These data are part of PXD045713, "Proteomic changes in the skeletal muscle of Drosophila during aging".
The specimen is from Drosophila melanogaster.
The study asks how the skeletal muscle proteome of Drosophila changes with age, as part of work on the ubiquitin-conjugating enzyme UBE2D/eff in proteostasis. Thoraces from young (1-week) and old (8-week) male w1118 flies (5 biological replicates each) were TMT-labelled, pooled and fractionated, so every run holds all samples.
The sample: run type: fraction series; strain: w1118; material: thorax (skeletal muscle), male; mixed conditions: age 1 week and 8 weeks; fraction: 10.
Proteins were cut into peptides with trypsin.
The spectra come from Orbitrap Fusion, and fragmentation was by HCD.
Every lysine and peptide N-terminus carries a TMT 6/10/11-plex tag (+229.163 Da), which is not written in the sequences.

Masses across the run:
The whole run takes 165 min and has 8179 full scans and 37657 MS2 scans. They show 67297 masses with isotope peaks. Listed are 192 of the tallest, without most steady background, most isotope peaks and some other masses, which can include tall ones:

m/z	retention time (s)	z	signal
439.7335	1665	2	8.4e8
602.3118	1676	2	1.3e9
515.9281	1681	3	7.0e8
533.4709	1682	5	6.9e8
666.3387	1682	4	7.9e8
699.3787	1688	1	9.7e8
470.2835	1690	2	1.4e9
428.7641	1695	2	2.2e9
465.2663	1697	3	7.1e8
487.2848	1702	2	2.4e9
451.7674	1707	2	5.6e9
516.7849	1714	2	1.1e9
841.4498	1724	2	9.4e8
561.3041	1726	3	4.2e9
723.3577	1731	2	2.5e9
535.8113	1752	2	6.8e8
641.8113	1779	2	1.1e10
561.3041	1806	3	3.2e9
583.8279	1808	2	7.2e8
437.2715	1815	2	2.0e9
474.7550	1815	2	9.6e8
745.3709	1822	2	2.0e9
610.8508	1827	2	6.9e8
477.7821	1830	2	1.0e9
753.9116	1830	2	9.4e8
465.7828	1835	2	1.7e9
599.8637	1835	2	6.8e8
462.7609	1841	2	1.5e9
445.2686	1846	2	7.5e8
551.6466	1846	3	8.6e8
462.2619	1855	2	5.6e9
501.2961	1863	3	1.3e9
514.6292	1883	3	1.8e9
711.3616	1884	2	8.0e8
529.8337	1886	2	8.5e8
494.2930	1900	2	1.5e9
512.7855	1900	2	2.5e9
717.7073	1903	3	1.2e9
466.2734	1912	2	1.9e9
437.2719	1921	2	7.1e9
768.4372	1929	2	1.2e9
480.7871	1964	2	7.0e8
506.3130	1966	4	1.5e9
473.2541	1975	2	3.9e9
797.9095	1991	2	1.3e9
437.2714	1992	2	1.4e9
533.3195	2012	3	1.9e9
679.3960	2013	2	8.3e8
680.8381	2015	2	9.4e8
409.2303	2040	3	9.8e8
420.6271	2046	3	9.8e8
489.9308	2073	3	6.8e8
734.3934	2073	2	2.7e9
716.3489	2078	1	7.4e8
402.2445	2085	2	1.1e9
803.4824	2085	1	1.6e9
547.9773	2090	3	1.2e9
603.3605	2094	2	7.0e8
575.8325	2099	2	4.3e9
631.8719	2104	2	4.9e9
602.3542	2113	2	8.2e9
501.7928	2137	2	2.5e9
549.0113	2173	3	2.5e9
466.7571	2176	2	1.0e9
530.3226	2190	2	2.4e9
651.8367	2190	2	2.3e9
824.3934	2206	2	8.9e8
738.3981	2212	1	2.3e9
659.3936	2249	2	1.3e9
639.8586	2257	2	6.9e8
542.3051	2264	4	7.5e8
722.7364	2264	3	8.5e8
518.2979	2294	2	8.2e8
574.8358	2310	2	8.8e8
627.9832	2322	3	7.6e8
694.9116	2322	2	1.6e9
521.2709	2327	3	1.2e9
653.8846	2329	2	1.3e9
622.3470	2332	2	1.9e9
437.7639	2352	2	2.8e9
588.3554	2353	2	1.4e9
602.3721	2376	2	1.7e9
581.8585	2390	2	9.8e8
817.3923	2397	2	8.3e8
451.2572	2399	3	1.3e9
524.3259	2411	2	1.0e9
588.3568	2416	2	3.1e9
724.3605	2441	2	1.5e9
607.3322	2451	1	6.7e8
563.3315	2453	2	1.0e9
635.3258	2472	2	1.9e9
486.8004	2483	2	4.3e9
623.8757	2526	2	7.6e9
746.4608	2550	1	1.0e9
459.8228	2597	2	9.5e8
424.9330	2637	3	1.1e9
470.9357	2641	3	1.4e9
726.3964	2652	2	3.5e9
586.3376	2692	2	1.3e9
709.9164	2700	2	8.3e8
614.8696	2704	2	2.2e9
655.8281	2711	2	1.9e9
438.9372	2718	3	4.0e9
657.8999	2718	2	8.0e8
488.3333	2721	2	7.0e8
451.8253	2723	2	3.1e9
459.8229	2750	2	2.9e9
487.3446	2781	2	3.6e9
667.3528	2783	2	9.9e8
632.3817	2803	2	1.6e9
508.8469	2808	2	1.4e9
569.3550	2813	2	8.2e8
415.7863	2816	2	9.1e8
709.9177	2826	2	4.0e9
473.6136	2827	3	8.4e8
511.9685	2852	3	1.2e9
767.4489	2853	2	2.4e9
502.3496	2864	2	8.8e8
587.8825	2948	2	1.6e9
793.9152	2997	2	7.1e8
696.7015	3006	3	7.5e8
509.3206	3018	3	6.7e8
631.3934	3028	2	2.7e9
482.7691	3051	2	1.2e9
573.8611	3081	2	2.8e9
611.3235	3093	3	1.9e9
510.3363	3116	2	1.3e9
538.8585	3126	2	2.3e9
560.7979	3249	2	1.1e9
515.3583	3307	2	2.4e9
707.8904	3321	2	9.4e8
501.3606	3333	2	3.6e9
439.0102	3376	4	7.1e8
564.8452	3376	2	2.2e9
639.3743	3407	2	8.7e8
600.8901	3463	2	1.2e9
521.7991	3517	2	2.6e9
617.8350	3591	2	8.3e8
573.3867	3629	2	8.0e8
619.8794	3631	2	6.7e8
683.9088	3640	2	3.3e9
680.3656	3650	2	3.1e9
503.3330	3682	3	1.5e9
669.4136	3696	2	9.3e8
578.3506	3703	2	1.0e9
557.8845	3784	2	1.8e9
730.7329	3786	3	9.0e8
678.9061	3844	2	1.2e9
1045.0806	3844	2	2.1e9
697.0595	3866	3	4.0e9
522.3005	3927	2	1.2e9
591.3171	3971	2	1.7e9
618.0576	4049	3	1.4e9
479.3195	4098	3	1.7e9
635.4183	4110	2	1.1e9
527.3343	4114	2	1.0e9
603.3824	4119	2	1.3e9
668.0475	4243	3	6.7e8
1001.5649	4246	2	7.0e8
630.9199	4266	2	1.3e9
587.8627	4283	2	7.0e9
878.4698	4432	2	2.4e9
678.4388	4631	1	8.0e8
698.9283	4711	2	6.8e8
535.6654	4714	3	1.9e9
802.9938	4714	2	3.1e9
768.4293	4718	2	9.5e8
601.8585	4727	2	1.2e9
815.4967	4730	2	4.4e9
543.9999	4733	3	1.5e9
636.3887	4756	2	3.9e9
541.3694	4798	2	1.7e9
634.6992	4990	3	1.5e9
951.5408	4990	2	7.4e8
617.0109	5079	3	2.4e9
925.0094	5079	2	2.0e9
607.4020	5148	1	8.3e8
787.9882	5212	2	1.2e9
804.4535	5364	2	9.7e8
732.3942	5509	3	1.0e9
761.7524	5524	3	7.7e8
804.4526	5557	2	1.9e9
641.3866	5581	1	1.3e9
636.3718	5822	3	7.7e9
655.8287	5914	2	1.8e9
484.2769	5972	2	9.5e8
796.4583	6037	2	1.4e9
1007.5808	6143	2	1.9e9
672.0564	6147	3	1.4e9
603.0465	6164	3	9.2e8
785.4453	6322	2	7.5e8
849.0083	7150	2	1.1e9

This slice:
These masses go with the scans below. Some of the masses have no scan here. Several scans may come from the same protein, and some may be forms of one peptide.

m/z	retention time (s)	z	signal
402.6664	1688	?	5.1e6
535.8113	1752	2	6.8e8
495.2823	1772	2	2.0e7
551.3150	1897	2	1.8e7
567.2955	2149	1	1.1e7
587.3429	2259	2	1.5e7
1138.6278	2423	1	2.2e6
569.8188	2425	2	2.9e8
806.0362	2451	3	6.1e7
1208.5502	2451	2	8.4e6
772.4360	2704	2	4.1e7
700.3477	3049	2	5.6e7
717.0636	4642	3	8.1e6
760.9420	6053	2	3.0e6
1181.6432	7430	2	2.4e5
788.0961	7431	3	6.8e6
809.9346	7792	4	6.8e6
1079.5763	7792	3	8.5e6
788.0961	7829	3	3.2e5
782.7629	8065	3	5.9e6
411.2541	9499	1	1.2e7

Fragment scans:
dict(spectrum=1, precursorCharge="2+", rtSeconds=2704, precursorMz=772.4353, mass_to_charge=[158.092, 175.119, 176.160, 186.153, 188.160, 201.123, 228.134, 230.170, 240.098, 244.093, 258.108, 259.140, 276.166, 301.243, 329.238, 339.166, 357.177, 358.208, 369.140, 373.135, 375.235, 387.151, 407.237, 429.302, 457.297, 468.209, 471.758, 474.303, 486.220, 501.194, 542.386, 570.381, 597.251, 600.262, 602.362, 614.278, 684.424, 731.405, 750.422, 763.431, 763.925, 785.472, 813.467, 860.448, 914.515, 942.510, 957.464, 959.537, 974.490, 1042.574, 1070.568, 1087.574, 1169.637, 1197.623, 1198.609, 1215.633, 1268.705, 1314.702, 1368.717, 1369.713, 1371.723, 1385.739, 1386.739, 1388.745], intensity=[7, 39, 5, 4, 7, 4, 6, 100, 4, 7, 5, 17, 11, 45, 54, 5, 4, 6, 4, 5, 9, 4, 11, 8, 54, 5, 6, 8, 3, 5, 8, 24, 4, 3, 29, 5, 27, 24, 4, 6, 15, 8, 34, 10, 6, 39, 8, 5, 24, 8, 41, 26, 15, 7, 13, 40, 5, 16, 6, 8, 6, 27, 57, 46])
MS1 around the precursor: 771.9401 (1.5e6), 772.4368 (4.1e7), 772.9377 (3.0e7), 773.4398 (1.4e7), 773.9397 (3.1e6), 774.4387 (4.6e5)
First choice: VQLNEEQVVTR
Confidence: 99%
From: RH48588p (AIMP3, Q8MTU4)
Peak identities:
mz,ion
230.170,whole tag
457.297,b2
329.238,b1
301.243,a1
1070.568,b7
1215.633,y10
175.119,y1
942.510,b6
813.467,b5
602.362,y5
684.424,b4
1087.574,y9
570.381,b3
731.405,y6
974.490,y8
259.140,y2-NH3
1169.637,b8
763.925,precursor-NH3++
1198.609,y10-NH3
276.166,y2
860.448,y7
375.235,y3
542.386,a3
1042.574,a7
474.303,y4
957.464,y8-NH3
785.472,a5
429.302,a2
1197.623,y10-H2O
244.093,internal NE
158.092,y1-NH3
914.515,a6
228.134,internal LN
358.208,y3-NH3
763.431,precursor-H2O++
501.194,internal NEEQ
258.108,internal EQ
1268.705,b9
339.166,internal LNE-H2O
373.135,internal NEE
357.177,internal LNE
201.123,internal VT
369.140,internal EEQ-H2O
387.151,internal EEQ
240.098,internal EQ-H2O
486.220,internal LNEE

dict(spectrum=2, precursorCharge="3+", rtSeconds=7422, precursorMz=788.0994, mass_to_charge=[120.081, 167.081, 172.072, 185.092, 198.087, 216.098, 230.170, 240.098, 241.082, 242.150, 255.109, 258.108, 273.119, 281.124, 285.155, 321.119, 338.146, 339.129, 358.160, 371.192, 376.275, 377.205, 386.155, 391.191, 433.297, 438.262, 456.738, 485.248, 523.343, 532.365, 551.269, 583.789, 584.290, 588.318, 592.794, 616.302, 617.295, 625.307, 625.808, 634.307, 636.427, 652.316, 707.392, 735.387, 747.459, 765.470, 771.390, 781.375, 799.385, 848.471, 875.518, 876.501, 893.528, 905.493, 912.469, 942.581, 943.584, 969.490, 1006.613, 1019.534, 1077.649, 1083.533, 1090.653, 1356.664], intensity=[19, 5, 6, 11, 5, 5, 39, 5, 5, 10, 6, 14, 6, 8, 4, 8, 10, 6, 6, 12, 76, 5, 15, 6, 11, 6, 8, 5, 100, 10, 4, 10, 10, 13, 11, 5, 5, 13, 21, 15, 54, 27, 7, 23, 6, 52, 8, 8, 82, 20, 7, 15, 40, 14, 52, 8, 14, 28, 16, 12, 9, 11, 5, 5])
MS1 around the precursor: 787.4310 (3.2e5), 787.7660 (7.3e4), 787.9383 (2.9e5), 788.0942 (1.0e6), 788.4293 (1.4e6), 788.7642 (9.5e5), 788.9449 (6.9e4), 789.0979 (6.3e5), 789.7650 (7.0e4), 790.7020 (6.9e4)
First choice: M(+15.99)SSTFIGNTTAIQELFK
Confidence: 99%
From: Tubulin beta-3 chain (betaTub60D, P08841)
Peak identities:
mz,ion
523.343,y2
799.385,b5
376.275,y1
636.427,y3
765.470,y4
912.469,b6
893.528,y5
230.170,whole tag
969.490,b7
652.316,b4
735.387,b5-CH4SO
848.471,b6-CH4SO
120.081,imm(F)
1006.613,y6
634.307,b4-H2O
876.501,y5-NH3
258.108,internal QE
905.493,b7-CH4SO
588.318,b4-CH4SO
1019.534,b8-CH4SO
371.192,internal IQE
1083.533,b8
242.150,internal IQ
1077.649,y7
771.390,a5
781.375,b5-H2O
875.518,y5-H2O
747.459,y4-H2O
255.109,internal GNT-H2O
273.119,internal GNT
172.072,internal GN
438.262,y5-H2O++
216.098,internal NT
198.087,internal NT-H2O
240.098,internal QE-H2O
1356.664,b11
377.205,b1
285.155,internal IGN
551.269,b3

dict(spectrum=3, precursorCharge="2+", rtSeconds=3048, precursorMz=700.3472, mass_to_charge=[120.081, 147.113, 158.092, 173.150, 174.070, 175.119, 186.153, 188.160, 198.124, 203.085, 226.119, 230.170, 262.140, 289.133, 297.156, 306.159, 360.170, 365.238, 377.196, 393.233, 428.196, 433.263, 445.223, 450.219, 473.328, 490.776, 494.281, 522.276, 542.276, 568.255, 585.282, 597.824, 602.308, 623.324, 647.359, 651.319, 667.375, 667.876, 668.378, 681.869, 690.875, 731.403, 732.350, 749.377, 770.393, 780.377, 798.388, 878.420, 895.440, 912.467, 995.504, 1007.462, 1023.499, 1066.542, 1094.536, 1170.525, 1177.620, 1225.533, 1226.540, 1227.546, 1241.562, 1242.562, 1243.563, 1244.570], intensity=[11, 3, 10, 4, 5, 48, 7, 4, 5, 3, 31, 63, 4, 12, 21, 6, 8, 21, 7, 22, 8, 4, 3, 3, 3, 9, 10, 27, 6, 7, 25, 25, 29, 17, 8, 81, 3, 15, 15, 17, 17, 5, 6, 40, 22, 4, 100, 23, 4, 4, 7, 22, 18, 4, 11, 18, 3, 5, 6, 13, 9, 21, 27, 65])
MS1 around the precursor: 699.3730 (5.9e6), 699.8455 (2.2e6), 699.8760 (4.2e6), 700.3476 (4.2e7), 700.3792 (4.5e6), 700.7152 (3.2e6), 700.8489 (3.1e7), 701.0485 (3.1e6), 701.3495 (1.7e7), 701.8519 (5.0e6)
First choice: YEEFPQAMR
Confidence: 99%
From: GH15296p (Scp1, Q8MSI2)
Peak identities:
mz,ion
798.388,b4
651.319,b3
230.170,whole tag
175.119,y1
749.377,y6
226.119,internal PQ
602.308,y5
522.276,b2
585.282,y5-NH3
878.420,y7
1007.462,y8
393.233,b1
770.393,a4
297.156,internal PQA
365.238,a1
1023.499,b6
623.324,a3
289.133,y2-NH3
1094.536,b7
120.081,imm(F)
158.092,y1-NH3
494.281,a2
360.170,y3-NH3
428.196,internal PQAM
377.196,y3
995.504,a6
306.159,y2
732.350,y6-NH3
198.124,internal PQ-CO
895.440,b5
780.377,b4-H2O
1066.542,a7
203.085,internal AM

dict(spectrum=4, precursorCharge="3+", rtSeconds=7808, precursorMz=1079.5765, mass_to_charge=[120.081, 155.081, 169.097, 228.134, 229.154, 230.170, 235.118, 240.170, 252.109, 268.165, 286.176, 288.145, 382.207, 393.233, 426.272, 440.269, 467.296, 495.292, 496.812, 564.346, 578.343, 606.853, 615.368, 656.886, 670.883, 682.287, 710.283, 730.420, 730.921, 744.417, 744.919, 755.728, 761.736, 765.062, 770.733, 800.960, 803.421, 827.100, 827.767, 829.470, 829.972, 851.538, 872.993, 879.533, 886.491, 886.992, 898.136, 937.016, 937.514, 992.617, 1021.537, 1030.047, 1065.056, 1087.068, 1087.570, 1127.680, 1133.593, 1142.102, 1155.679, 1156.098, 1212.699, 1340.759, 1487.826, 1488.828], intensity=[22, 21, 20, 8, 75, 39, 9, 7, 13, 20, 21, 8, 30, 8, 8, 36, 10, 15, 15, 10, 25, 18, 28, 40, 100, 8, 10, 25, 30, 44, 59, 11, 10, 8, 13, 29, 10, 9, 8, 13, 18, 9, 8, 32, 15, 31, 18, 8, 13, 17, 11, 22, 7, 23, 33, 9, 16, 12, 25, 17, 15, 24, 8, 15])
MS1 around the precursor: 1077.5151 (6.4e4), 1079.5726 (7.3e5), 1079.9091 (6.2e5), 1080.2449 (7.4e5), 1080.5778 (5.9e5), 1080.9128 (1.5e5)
First choice: YKELYGQFLGNTADNHPAVNLFGPL
Confidence: 99%
From: GH15296p (Scp1, Q8MSI2)
Peak identities:
mz,ion
670.883,b7++
229.154,y2
744.919,b8++ isotope
744.417,b8++
230.170,whole tag
440.269,b3++
1087.570,b15++ isotope
879.533,b3
886.992,b11++ isotope
382.207,internal PAVN
800.960,b9++
578.343,b5++
1155.679,b5
1340.759,b7
1087.068,b15++
120.081,imm(F)
1030.047,b14++
286.176,y3
155.081,internal GP
268.165,y3-H2O
169.097,internal PA
606.853,b6++
829.972,b10++ isotope
992.617,b4
496.812,b4++
1212.699,b6
886.491,b11++
495.292,internal PAVNL
829.470,b10++
937.514,b12++ isotope
252.109,internal NH
1021.537,b14-NH3++
235.118,internal HP
851.538,a3
1127.680,a5
393.233,b1
937.016,b12++
1487.826,b8
228.134,internal NL

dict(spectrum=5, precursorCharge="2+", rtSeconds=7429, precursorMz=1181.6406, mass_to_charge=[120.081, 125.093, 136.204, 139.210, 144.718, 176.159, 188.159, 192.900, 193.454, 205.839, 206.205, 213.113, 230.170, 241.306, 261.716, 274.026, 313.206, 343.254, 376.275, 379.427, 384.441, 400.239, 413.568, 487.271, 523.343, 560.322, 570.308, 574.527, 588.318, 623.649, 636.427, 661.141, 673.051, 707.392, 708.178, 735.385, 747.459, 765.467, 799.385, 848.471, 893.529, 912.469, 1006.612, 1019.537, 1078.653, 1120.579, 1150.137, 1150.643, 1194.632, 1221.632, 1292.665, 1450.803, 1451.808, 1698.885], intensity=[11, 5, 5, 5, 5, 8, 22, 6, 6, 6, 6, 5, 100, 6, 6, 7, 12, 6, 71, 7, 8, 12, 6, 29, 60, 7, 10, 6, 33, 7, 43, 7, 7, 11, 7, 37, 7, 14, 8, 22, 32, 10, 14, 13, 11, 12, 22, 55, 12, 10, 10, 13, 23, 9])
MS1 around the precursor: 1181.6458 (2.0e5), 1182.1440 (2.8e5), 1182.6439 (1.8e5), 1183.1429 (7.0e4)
The same neutral mass as scan 2, in a different charge state and at about the same time. Recurring here: scan 2's b5, b6, y1, y2, y3, y4, y5 and y6.
First choice: M(+15.99)SSTFIGNTTAIQELFK
Confidence: 99%
From: Tubulin beta-3 chain (betaTub60D, P08841)
Peak identities:
mz,ion
230.170,whole tag
376.275,y1
523.343,y2
636.427,y3
735.385,b5-CH4SO
588.318,b4-CH4SO
893.529,y5
487.271,b3-CH4SO
848.471,b6-CH4SO
1006.612,y6
765.467,y4
1450.803,y11
1019.537,b8-CH4SO
1120.579,b9-CH4SO
400.239,b2-CH4SO
120.081,imm(F)
1292.665,b11-CH4SO
912.469,b6
1221.632,b10-CH4SO
799.385,b5
747.459,y4-H2O

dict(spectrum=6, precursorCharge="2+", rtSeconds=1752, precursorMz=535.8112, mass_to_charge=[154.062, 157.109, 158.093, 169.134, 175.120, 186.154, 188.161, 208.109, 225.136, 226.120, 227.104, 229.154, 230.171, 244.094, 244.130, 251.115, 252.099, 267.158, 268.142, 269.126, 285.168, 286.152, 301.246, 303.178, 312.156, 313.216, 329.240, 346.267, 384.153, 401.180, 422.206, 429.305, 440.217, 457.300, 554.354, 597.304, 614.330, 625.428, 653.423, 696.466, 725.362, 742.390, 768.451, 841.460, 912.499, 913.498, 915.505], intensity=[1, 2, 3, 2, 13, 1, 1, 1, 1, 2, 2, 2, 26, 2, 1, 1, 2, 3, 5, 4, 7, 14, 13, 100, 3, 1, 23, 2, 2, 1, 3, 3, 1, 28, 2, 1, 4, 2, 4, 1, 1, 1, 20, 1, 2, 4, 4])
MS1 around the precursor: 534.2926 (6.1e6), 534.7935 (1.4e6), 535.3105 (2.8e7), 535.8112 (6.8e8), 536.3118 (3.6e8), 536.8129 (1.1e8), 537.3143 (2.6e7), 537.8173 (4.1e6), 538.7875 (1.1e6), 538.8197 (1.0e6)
First choice: VQPVDQR
Confidence: 99%
From: Elongin-B (EloB, O44226)
Peak identities:
mz,ion
303.178,y2
457.300,b2
230.171,whole tag
329.240,b1
768.451,b5
286.152,y2-NH3
175.120,y1
301.246,a1
285.168,y2-H2O
614.330,y5
653.423,b4
429.305,a2
312.156,internal PVD
158.093,y1-NH3
625.428,a4
244.094,internal DQ
226.120,internal QP
157.109,y1-H2O
554.354,b3
725.362,y6-NH3
401.180,y3-NH3
742.390,y6
597.304,y5-NH3
440.217,internal QPVD

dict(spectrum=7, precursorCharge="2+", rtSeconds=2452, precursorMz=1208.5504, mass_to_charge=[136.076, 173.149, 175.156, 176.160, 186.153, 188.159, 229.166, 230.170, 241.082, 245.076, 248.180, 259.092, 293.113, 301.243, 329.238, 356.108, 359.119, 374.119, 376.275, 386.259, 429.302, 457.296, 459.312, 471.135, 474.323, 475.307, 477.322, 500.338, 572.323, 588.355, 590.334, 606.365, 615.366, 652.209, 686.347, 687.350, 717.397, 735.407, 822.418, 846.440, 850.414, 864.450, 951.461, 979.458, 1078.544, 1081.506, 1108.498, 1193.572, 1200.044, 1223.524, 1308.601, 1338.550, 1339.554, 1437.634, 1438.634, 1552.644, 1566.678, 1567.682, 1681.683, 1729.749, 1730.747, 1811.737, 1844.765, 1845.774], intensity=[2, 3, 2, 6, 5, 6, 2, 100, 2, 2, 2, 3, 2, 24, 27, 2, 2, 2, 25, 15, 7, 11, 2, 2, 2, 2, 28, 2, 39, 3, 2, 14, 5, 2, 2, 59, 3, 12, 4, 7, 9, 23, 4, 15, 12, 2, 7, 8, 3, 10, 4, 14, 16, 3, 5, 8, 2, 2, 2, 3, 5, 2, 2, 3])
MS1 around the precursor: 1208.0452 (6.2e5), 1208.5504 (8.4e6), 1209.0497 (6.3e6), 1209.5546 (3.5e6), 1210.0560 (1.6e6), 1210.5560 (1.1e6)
First choice: VGADDYEEDDVDEEETK
Confidence: 99%
From: Translocation protein SEC62 (Trp1, Q9VL49)
Peak identities:
mz,ion
230.170,whole tag
687.350,b5
572.323,b4
477.322,y2
329.238,b1
376.275,y1
301.243,a1
864.450,y5
1339.554,b10 isotope
386.259,b2
979.458,b7
606.365,y3
1338.550,b10
735.407,y4
1078.544,y7
457.296,b3
1223.524,b9
850.414,b6
1552.644,b12
1193.572,y8
429.302,a3
846.440,y5-H2O
1108.498,b8
1730.747,y12 isotope
951.461,a7
822.418,a6
1308.601,y9
588.355,y3-H2O
259.092,internal EE
1729.749,y12
1845.774,y13 isotope
1200.044,precursor-NH3++
717.397,y4-H2O
136.076,imm(Y)
245.076,internal ED
356.108,internal EED-H2O
1681.683,b13
293.113,internal YE
1567.682,y11 isotope
1844.765,y13
374.119,internal EED
1566.678,y11
359.119,internal GADD
241.082,internal EE-H2O
459.312,y2-H2O

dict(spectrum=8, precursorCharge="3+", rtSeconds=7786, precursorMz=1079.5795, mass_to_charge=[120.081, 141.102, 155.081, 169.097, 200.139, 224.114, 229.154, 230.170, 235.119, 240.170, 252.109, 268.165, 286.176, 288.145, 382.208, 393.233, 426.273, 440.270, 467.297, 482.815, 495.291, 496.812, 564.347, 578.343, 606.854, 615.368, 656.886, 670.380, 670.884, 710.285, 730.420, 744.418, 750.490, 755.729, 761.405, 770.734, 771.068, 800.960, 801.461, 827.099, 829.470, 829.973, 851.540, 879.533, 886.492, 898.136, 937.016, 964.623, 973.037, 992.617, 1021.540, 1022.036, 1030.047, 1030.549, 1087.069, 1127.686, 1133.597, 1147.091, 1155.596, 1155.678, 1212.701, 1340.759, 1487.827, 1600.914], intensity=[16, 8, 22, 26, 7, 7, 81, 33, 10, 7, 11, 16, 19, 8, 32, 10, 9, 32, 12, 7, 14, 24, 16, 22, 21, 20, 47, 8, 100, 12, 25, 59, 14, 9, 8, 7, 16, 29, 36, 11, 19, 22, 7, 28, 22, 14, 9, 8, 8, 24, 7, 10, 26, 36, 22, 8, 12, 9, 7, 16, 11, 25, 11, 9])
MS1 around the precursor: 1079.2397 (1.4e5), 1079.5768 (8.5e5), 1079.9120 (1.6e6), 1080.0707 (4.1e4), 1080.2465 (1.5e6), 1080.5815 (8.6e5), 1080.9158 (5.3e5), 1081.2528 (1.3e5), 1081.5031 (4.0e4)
Same precursor as scan 4 and at about the same time. Recurring here: scan 4's b9++, b10++, b11++, b12++, b14++, b15++, y2 and y3.
First choice: YKELYGQFLGNTADNHPAVNLFGPL
Confidence: 99%
From: GH15296p (Scp1, Q8MSI2)
Peak identities:
mz,ion
670.884,b7++
229.154,y2
744.418,b8++
801.461,b9++ isotope
1030.549,b14++ isotope
230.170,whole tag
382.208,internal PAVN
440.270,b3++
800.960,b9++
879.533,b3
169.097,internal PA
1030.047,b14++
1340.759,b7
992.617,b4
496.812,b4++
578.343,b5++
829.973,b10++ isotope
1087.069,b15++
886.492,b11++
155.081,internal GP
606.854,b6++
829.470,b10++
286.176,y3
1155.678,b5
268.165,y3-H2O
120.081,imm(F)
495.291,internal PAVNL
750.490,b2
1212.701,b6
252.109,internal NH
1487.827,b8
1022.036,b14-NH3++ isotope
235.119,internal HP
393.233,b1
937.016,b12++
1600.914,b9
1147.091,b16-NH3++
1127.686,a5
141.102,internal PA-CO
964.623,a4
851.540,a3
1021.540,b14-NH3++
1155.596,b16++
224.114,internal NH-CO

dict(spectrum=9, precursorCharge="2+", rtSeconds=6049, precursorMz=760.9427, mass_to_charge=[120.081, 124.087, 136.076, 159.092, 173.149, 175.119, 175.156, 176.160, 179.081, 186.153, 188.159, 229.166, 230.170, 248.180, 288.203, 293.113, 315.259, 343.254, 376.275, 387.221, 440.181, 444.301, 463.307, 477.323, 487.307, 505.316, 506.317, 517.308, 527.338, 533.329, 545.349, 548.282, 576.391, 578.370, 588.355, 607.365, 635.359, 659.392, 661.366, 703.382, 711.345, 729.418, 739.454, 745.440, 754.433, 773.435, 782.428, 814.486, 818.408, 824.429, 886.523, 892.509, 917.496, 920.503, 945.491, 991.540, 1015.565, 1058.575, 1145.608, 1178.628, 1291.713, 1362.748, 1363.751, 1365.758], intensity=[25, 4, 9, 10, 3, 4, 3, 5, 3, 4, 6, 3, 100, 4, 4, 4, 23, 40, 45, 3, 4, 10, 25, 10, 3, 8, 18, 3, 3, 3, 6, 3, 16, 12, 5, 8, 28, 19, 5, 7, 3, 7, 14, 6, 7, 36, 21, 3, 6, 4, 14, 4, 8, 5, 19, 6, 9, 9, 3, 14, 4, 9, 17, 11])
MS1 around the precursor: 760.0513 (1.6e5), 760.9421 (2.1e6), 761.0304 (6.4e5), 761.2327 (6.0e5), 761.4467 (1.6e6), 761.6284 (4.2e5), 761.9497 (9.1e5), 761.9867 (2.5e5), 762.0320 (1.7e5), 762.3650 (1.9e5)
First choice: LYEFYLSK
Confidence: 99%
From: Without children, isoform B (woc, A8JRE3)
Peak identities:
mz,ion
230.170,whole tag
376.275,y1
343.254,b1
635.359,b3
120.081,imm(F)
463.307,y2
315.259,a1
782.428,b4
945.491,b5
506.317,b2
576.391,y3
1178.628,y7
886.523,y5
739.454,y4
1015.565,y6
136.076,imm(Y)
1058.575,b6
917.496,a5
607.365,a3
754.433,a4
440.181,internal YEF
293.113,internal YE
1145.608,b7

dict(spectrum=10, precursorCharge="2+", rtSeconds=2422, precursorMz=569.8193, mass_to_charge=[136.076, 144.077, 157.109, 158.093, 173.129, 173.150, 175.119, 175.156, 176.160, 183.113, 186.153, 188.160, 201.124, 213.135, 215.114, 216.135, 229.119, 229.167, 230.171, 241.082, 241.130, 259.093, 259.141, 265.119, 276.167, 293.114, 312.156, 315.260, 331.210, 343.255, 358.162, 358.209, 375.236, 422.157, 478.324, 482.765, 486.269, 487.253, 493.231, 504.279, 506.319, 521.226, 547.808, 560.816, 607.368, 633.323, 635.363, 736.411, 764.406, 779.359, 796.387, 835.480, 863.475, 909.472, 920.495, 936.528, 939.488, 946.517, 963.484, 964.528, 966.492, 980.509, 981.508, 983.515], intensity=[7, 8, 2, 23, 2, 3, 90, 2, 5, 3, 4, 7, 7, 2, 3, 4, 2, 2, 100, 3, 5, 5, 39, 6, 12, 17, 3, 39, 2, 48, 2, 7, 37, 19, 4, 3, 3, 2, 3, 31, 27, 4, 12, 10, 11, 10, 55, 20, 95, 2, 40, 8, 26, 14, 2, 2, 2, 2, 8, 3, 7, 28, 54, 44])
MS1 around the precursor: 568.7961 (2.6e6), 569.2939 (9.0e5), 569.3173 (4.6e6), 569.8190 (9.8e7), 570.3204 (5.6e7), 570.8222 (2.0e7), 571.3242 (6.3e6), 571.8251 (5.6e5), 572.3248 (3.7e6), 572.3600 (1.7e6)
First choice: LYEEVTR
Confidence: 85%
Alternatives: IYEEVTR, probability 15%
From: RE31492p (vari, Q8SXI6)
Peak identities, assuming the first:
mz,ion
230.171,whole tag
764.406,b4
175.119,y1
635.363,b3
343.255,b1
796.387,y6
259.141,y2-NH3
315.260,a1
375.236,y3
504.279,y4
506.319,b2
863.475,b5
158.093,y1-NH3
736.411,a4
422.157,internal YEE
293.114,internal YE
276.167,y2
607.368,a3
560.816,precursor-H2O++
633.323,y5
835.480,a5
136.076,imm(Y)
201.124,internal VT
358.209,y3-NH3
265.119,internal YE-CO
259.093,internal EE
521.226,internal YEEV
478.324,a2
964.528,b6
183.113,internal VT-H2O
486.269,y4-H2O
241.082,internal EE-H2O
779.359,y6-NH3
157.109,y1-H2O
487.253,y4-NH3
946.517,b6-H2O
358.162,internal EEV
173.129,internal VT-CO
936.528,a6
229.119,internal EV

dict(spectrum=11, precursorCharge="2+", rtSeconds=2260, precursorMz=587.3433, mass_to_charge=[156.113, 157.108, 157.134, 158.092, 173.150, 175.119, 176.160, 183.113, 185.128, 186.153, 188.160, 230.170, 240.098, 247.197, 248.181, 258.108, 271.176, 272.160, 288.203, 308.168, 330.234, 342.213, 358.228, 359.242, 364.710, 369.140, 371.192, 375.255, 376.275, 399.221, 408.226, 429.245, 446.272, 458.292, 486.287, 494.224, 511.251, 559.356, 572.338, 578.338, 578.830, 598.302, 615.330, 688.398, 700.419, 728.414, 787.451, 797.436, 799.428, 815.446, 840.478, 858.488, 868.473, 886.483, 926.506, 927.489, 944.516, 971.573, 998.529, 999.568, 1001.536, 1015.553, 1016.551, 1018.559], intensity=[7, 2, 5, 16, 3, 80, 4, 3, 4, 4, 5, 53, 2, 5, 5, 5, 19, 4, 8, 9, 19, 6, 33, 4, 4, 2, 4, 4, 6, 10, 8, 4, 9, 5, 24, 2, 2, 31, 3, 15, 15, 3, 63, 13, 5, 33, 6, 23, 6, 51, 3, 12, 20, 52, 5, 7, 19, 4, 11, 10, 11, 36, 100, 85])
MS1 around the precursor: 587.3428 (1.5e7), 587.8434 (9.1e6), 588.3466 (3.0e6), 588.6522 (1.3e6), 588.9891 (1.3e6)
First choice: QQELSALR
Confidence: 99%
From: Aluminum tubes, isoform G (alt, Q960Y8)
Peak identities:
mz,ion
175.119,y1
615.330,b3
230.170,whole tag
886.483,b6
815.446,b5
358.228,b1
728.414,b4
559.356,y5
486.287,b2
797.436,b5-H2O
868.473,b6-H2O
330.234,a1
271.176,y2-NH3
158.092,y1-NH3
578.830,precursor-NH3++
578.338,precursor-H2O++
688.398,y6
858.488,a6
999.568,b7
446.272,y4
288.203,y2
342.213,y3-NH3
787.451,a5
799.428,y7-NH3
700.419,a4
258.108,internal QE
458.292,a2
157.134,internal AL-CO
359.242,y3
371.192,internal QEL
971.573,a7
429.245,y4-NH3
185.128,internal AL
272.160,internal LSA
598.302,b3-NH3
157.108,y1-H2O
240.098,internal QE-H2O

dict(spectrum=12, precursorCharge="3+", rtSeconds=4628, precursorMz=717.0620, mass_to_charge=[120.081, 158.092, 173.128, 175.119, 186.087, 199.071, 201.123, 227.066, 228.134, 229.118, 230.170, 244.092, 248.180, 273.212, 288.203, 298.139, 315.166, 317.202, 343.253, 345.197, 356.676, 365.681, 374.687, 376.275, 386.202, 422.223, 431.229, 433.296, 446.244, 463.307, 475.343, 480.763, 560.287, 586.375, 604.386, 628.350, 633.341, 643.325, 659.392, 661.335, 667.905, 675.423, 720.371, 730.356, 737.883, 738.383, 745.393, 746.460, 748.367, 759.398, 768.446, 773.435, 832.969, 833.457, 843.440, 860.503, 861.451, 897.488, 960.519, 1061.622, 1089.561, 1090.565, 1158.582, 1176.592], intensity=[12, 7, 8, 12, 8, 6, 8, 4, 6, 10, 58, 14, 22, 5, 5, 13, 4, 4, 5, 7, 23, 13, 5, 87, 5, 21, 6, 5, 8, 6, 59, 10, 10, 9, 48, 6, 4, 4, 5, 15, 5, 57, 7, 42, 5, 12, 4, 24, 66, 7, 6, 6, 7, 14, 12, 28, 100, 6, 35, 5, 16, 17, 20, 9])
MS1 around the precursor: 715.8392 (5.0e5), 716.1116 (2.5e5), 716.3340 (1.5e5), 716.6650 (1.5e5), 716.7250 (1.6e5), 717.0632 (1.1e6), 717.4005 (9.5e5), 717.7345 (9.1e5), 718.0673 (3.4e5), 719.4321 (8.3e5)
First choice: SENTSLVESLNAAEVK
Confidence: 99%
From: Nucleoprotein TPR (Mgtor, A1Z8P9)
Peak identities:
mz,ion
861.451,b6
376.275,y1
748.367,b5
475.343,y2
230.170,whole tag
675.423,y4
604.386,y3
730.356,b5-H2O
960.519,b7
860.503,y6
746.460,y5
1158.582,b9-H2O
1090.565,b8 isotope
1089.561,b8
661.335,b4
244.092,internal EN
833.457,a6
843.440,b6-H2O
560.287,b3
229.118,internal VE
1176.592,b9
586.375,y3-H2O
173.128,internal SL-CO
201.123,internal SL
186.087,internal NA
446.244,b2
158.092,internal NA-CO
720.371,a5
228.134,internal LN
386.202,internal SLNA
643.325,b4-H2O
317.202,b1
633.341,a4
315.166,internal SLN

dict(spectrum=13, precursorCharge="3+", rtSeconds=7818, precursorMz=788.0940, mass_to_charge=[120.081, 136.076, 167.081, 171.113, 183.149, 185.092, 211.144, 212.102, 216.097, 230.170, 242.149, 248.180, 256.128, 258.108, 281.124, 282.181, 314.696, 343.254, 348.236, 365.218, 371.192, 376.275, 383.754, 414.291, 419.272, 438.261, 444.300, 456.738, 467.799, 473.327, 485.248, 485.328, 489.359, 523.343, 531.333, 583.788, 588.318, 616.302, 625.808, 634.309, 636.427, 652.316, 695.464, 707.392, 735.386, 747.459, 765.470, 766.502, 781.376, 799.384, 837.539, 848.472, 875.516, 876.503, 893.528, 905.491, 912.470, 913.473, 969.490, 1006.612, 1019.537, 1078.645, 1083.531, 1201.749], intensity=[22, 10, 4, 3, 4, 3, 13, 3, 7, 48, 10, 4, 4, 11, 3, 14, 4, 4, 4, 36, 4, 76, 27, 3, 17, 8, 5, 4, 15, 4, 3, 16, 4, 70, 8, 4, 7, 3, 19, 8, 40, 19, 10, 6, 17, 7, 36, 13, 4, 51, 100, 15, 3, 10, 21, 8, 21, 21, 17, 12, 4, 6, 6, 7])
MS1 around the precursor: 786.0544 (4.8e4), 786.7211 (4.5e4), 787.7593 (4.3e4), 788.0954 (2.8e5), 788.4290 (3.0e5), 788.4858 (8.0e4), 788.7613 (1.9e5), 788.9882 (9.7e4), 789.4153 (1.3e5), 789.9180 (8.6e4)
The same neutral mass as scan 5, at another charge, but 6 min later. Shared peaks include scan 5's b5, b6, y1, y2, y3, y4, y5 and y6.
First choice: M(+15.99)SSTFIGNTTAIQELFK
Confidence: 99%
From: Tubulin beta-3 chain (betaTub60D, P08841)
Peak identities:
mz,ion
376.275,y1
523.343,y2
799.384,b5
230.170,whole tag
636.427,y3
765.470,y4
120.081,imm(F)
913.473,b6 isotope
912.470,b6
893.528,y5
652.316,b4
969.490,b7
735.386,b5-CH4SO
848.472,b6-CH4SO
1006.612,y6
258.108,internal QE
876.503,y5-NH3
242.149,internal IQ
905.491,b7-CH4SO
634.309,b4-H2O
438.261,y5-H2O++
747.459,y4-H2O
588.318,b4-CH4SO
216.097,internal NT
1083.531,b8
371.192,internal IQE
1019.537,b8-CH4SO
781.376,b5-H2O
171.113,internal IG
875.516,y5-H2O

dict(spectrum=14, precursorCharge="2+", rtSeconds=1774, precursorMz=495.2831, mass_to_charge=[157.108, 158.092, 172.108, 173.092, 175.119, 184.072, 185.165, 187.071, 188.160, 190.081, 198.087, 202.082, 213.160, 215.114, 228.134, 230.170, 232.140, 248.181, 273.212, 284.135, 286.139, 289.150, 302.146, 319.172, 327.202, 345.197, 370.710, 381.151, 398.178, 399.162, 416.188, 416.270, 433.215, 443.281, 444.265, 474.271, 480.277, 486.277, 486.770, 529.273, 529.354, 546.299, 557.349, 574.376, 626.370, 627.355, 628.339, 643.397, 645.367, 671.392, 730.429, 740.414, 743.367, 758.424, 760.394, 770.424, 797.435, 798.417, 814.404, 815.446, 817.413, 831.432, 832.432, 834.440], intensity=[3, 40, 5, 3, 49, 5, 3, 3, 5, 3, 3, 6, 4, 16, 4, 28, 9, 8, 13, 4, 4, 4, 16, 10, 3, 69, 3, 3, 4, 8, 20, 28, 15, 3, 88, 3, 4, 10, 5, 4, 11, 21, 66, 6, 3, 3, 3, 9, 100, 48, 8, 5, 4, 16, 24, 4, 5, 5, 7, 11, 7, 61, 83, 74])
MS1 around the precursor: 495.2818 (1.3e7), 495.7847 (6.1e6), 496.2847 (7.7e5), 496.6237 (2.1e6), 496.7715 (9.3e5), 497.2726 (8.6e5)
First choice: DVINSGR
Confidence: 99%
From: RE31492p (vari, Q8SXI6)
Peak identities:
mz,ion
645.367,y6
444.265,b2
345.197,b1
557.349,b3
175.119,y1
671.392,b4
158.092,y1-NH3
230.170,whole tag
416.270,a2
546.299,y5
416.188,y4-NH3
302.146,y3-NH3
215.114,y2-NH3
758.424,b5
433.215,y4
529.354,a3
815.446,b6
486.277,precursor-H2O++
319.172,y3
643.397,a4
232.140,y2
730.429,a5
202.082,internal NS
486.770,precursor-NH3++
798.417,b6-NH3
797.435,b6-H2O
740.414,b5-H2O
184.072,internal NS-H2O
228.134,internal IN
529.273,y5-NH3
213.160,internal VI
185.165,internal VI-CO
157.108,y1-H2O
628.339,y6-NH3
327.202,internal VIN
627.355,y6-H2O

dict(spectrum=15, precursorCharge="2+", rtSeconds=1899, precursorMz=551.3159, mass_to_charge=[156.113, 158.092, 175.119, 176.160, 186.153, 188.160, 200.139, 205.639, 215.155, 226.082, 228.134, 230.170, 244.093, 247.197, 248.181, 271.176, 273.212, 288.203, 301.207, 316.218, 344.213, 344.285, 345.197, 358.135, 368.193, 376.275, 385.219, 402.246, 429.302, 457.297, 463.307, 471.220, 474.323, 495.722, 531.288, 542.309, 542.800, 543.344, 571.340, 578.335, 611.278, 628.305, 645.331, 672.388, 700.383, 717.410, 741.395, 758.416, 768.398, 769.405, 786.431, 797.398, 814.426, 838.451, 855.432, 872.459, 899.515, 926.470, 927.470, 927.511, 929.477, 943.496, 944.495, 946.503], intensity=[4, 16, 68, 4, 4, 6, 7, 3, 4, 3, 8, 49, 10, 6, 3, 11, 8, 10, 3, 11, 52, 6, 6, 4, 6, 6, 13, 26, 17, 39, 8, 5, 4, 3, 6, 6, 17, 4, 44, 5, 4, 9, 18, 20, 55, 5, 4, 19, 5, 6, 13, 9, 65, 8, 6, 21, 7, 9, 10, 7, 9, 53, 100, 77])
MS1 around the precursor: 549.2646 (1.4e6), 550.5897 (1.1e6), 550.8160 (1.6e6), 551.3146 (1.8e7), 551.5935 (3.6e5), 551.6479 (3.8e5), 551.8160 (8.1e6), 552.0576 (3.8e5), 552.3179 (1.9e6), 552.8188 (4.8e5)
First choice: NINENLR
Confidence: 99%
From: JIL-1 anchoring and stabilizing protein, isoform A (Jasper, Q9VAA9)
Peak identities:
mz,ion
175.119,y1
814.426,b5
700.383,b4
344.213,b1
230.170,whole tag
571.340,b3
457.297,b2
402.246,y3
672.388,a4
758.416,y6
645.331,y5
429.302,a2
542.800,precursor-NH3++
158.092,y1-NH3
385.219,y3-NH3
786.431,a5
316.218,a1
271.176,y2-NH3
288.203,y2
244.093,internal NE
628.305,y5-NH3
797.398,b5-NH3
228.134,internal IN
200.139,internal IN-CO
927.511,b6
899.515,a6
531.288,y4
542.309,precursor-H2O++
471.220,internal INEN
358.135,internal NEN
741.395,y6-NH3
543.344,a3
226.082,internal NE-H2O

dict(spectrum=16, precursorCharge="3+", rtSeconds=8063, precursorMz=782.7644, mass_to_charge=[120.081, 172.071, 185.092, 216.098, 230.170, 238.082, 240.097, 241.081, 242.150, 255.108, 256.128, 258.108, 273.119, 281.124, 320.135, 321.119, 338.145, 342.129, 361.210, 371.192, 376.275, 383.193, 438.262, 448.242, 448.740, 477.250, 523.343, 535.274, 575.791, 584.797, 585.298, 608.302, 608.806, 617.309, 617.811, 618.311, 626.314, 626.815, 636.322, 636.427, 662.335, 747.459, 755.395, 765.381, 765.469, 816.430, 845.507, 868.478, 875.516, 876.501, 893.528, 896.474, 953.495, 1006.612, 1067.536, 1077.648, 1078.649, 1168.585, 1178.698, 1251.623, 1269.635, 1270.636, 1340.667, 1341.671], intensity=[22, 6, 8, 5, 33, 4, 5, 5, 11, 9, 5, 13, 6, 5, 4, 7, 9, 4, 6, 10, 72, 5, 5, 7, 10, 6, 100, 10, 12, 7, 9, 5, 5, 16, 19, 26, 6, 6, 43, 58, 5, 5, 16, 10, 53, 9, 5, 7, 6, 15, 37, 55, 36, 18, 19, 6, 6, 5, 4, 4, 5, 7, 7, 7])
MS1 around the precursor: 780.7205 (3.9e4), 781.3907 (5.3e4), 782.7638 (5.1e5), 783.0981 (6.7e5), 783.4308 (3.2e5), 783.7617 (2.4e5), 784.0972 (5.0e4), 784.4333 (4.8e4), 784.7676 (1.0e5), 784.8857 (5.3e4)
Against scan 13, the neutral mass is about 15.99 Da lighter. Shared peaks include that scan's y1, y2, y3, y4, y5 and y6. Moved by the same mass: that scan's b4 to 636.322, b6 to 896.474, b7 to 953.495, b8 to 1067.536.
First choice: MSSTFIGNTTAIQELFK
Confidence: 99%
From: Tubulin beta-3 chain (betaTub60D, P08841)
Peak identities:
mz,ion
523.343,y2
376.275,y1
636.427,y3
896.474,b6
765.469,y4
636.322,b4
893.528,y5
953.495,b7
230.170,whole tag
618.311,b4-H2O
120.081,imm(F)
1067.536,b8
1006.612,y6
876.501,y5-NH3
258.108,internal QE
242.150,internal IQ
765.381,b5-H2O
535.274,b3
371.192,internal IQE
255.108,internal GNT-H2O
868.478,a6
1341.671,b11 isotope
1340.667,b11
1270.636,b10 isotope
448.242,b2
1078.649,y7 isotope
875.516,y5-H2O
361.210,b1
273.119,internal GNT
172.071,internal GN
1077.648,y7
240.097,internal QE-H2O
1269.635,b10
1168.585,b9
438.262,y5-H2O++
216.098,internal NT
747.459,y4-H2O
1251.623,b10-H2O
1178.698,y8

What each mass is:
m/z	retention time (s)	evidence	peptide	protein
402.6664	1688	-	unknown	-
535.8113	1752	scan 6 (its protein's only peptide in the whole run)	VQPVDQR	EloB (rests on one peptide)
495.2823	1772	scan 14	DVINSGR	vari
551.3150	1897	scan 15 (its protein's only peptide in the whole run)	NINENLR	Jasper (rests on one peptide)
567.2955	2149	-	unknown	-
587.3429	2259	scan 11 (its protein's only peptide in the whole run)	QQELSALR	alt (rests on one peptide)
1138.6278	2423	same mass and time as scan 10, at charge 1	LYEEVTR	vari
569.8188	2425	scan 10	LYEEVTR	vari
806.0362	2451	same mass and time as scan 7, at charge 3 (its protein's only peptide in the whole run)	VGADDYEEDDVDEEETK	Trp1 (rests on one peptide)
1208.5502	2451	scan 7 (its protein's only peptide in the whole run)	VGADDYEEDDVDEEETK	Trp1 (rests on one peptide)
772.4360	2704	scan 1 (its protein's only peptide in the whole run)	VQLNEEQVVTR	AIMP3 (rests on one peptide)
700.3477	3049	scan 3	YEEFPQAMR	Scp1
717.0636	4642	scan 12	SENTSLVESLNAAEVK	Mgtor
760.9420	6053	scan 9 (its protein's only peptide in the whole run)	LYEFYLSK	woc (rests on one peptide)
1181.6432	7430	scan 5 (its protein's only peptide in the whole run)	M(+15.99)SSTFIGNTTAIQELFK	betaTub60D (rests on one peptide)
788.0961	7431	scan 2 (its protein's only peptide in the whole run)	M(+15.99)SSTFIGNTTAIQELFK	betaTub60D (rests on one peptide)
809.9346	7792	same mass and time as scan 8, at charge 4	YKELYGQFLGNTADNHPAVNLFGPL	Scp1
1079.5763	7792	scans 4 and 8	YKELYGQFLGNTADNHPAVNLFGPL	Scp1
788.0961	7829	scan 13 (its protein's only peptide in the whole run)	M(+15.99)SSTFIGNTTAIQELFK	betaTub60D (rests on one peptide)
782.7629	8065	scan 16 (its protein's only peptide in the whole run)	MSSTFIGNTTAIQELFK	betaTub60D (rests on one peptide)
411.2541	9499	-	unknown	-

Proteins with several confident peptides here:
- Scans 3, 4 and 8: 2 peptides of GH15296p (Scp1, Q8MSI2). These scans cover residues 95-103 and 165-189 of its 189 residues.
- Scans 10 and 14: 2 peptides of RE31492p (vari, Q8SXI6). These scans cover residues 397-403 and 495-501 of its 636 residues.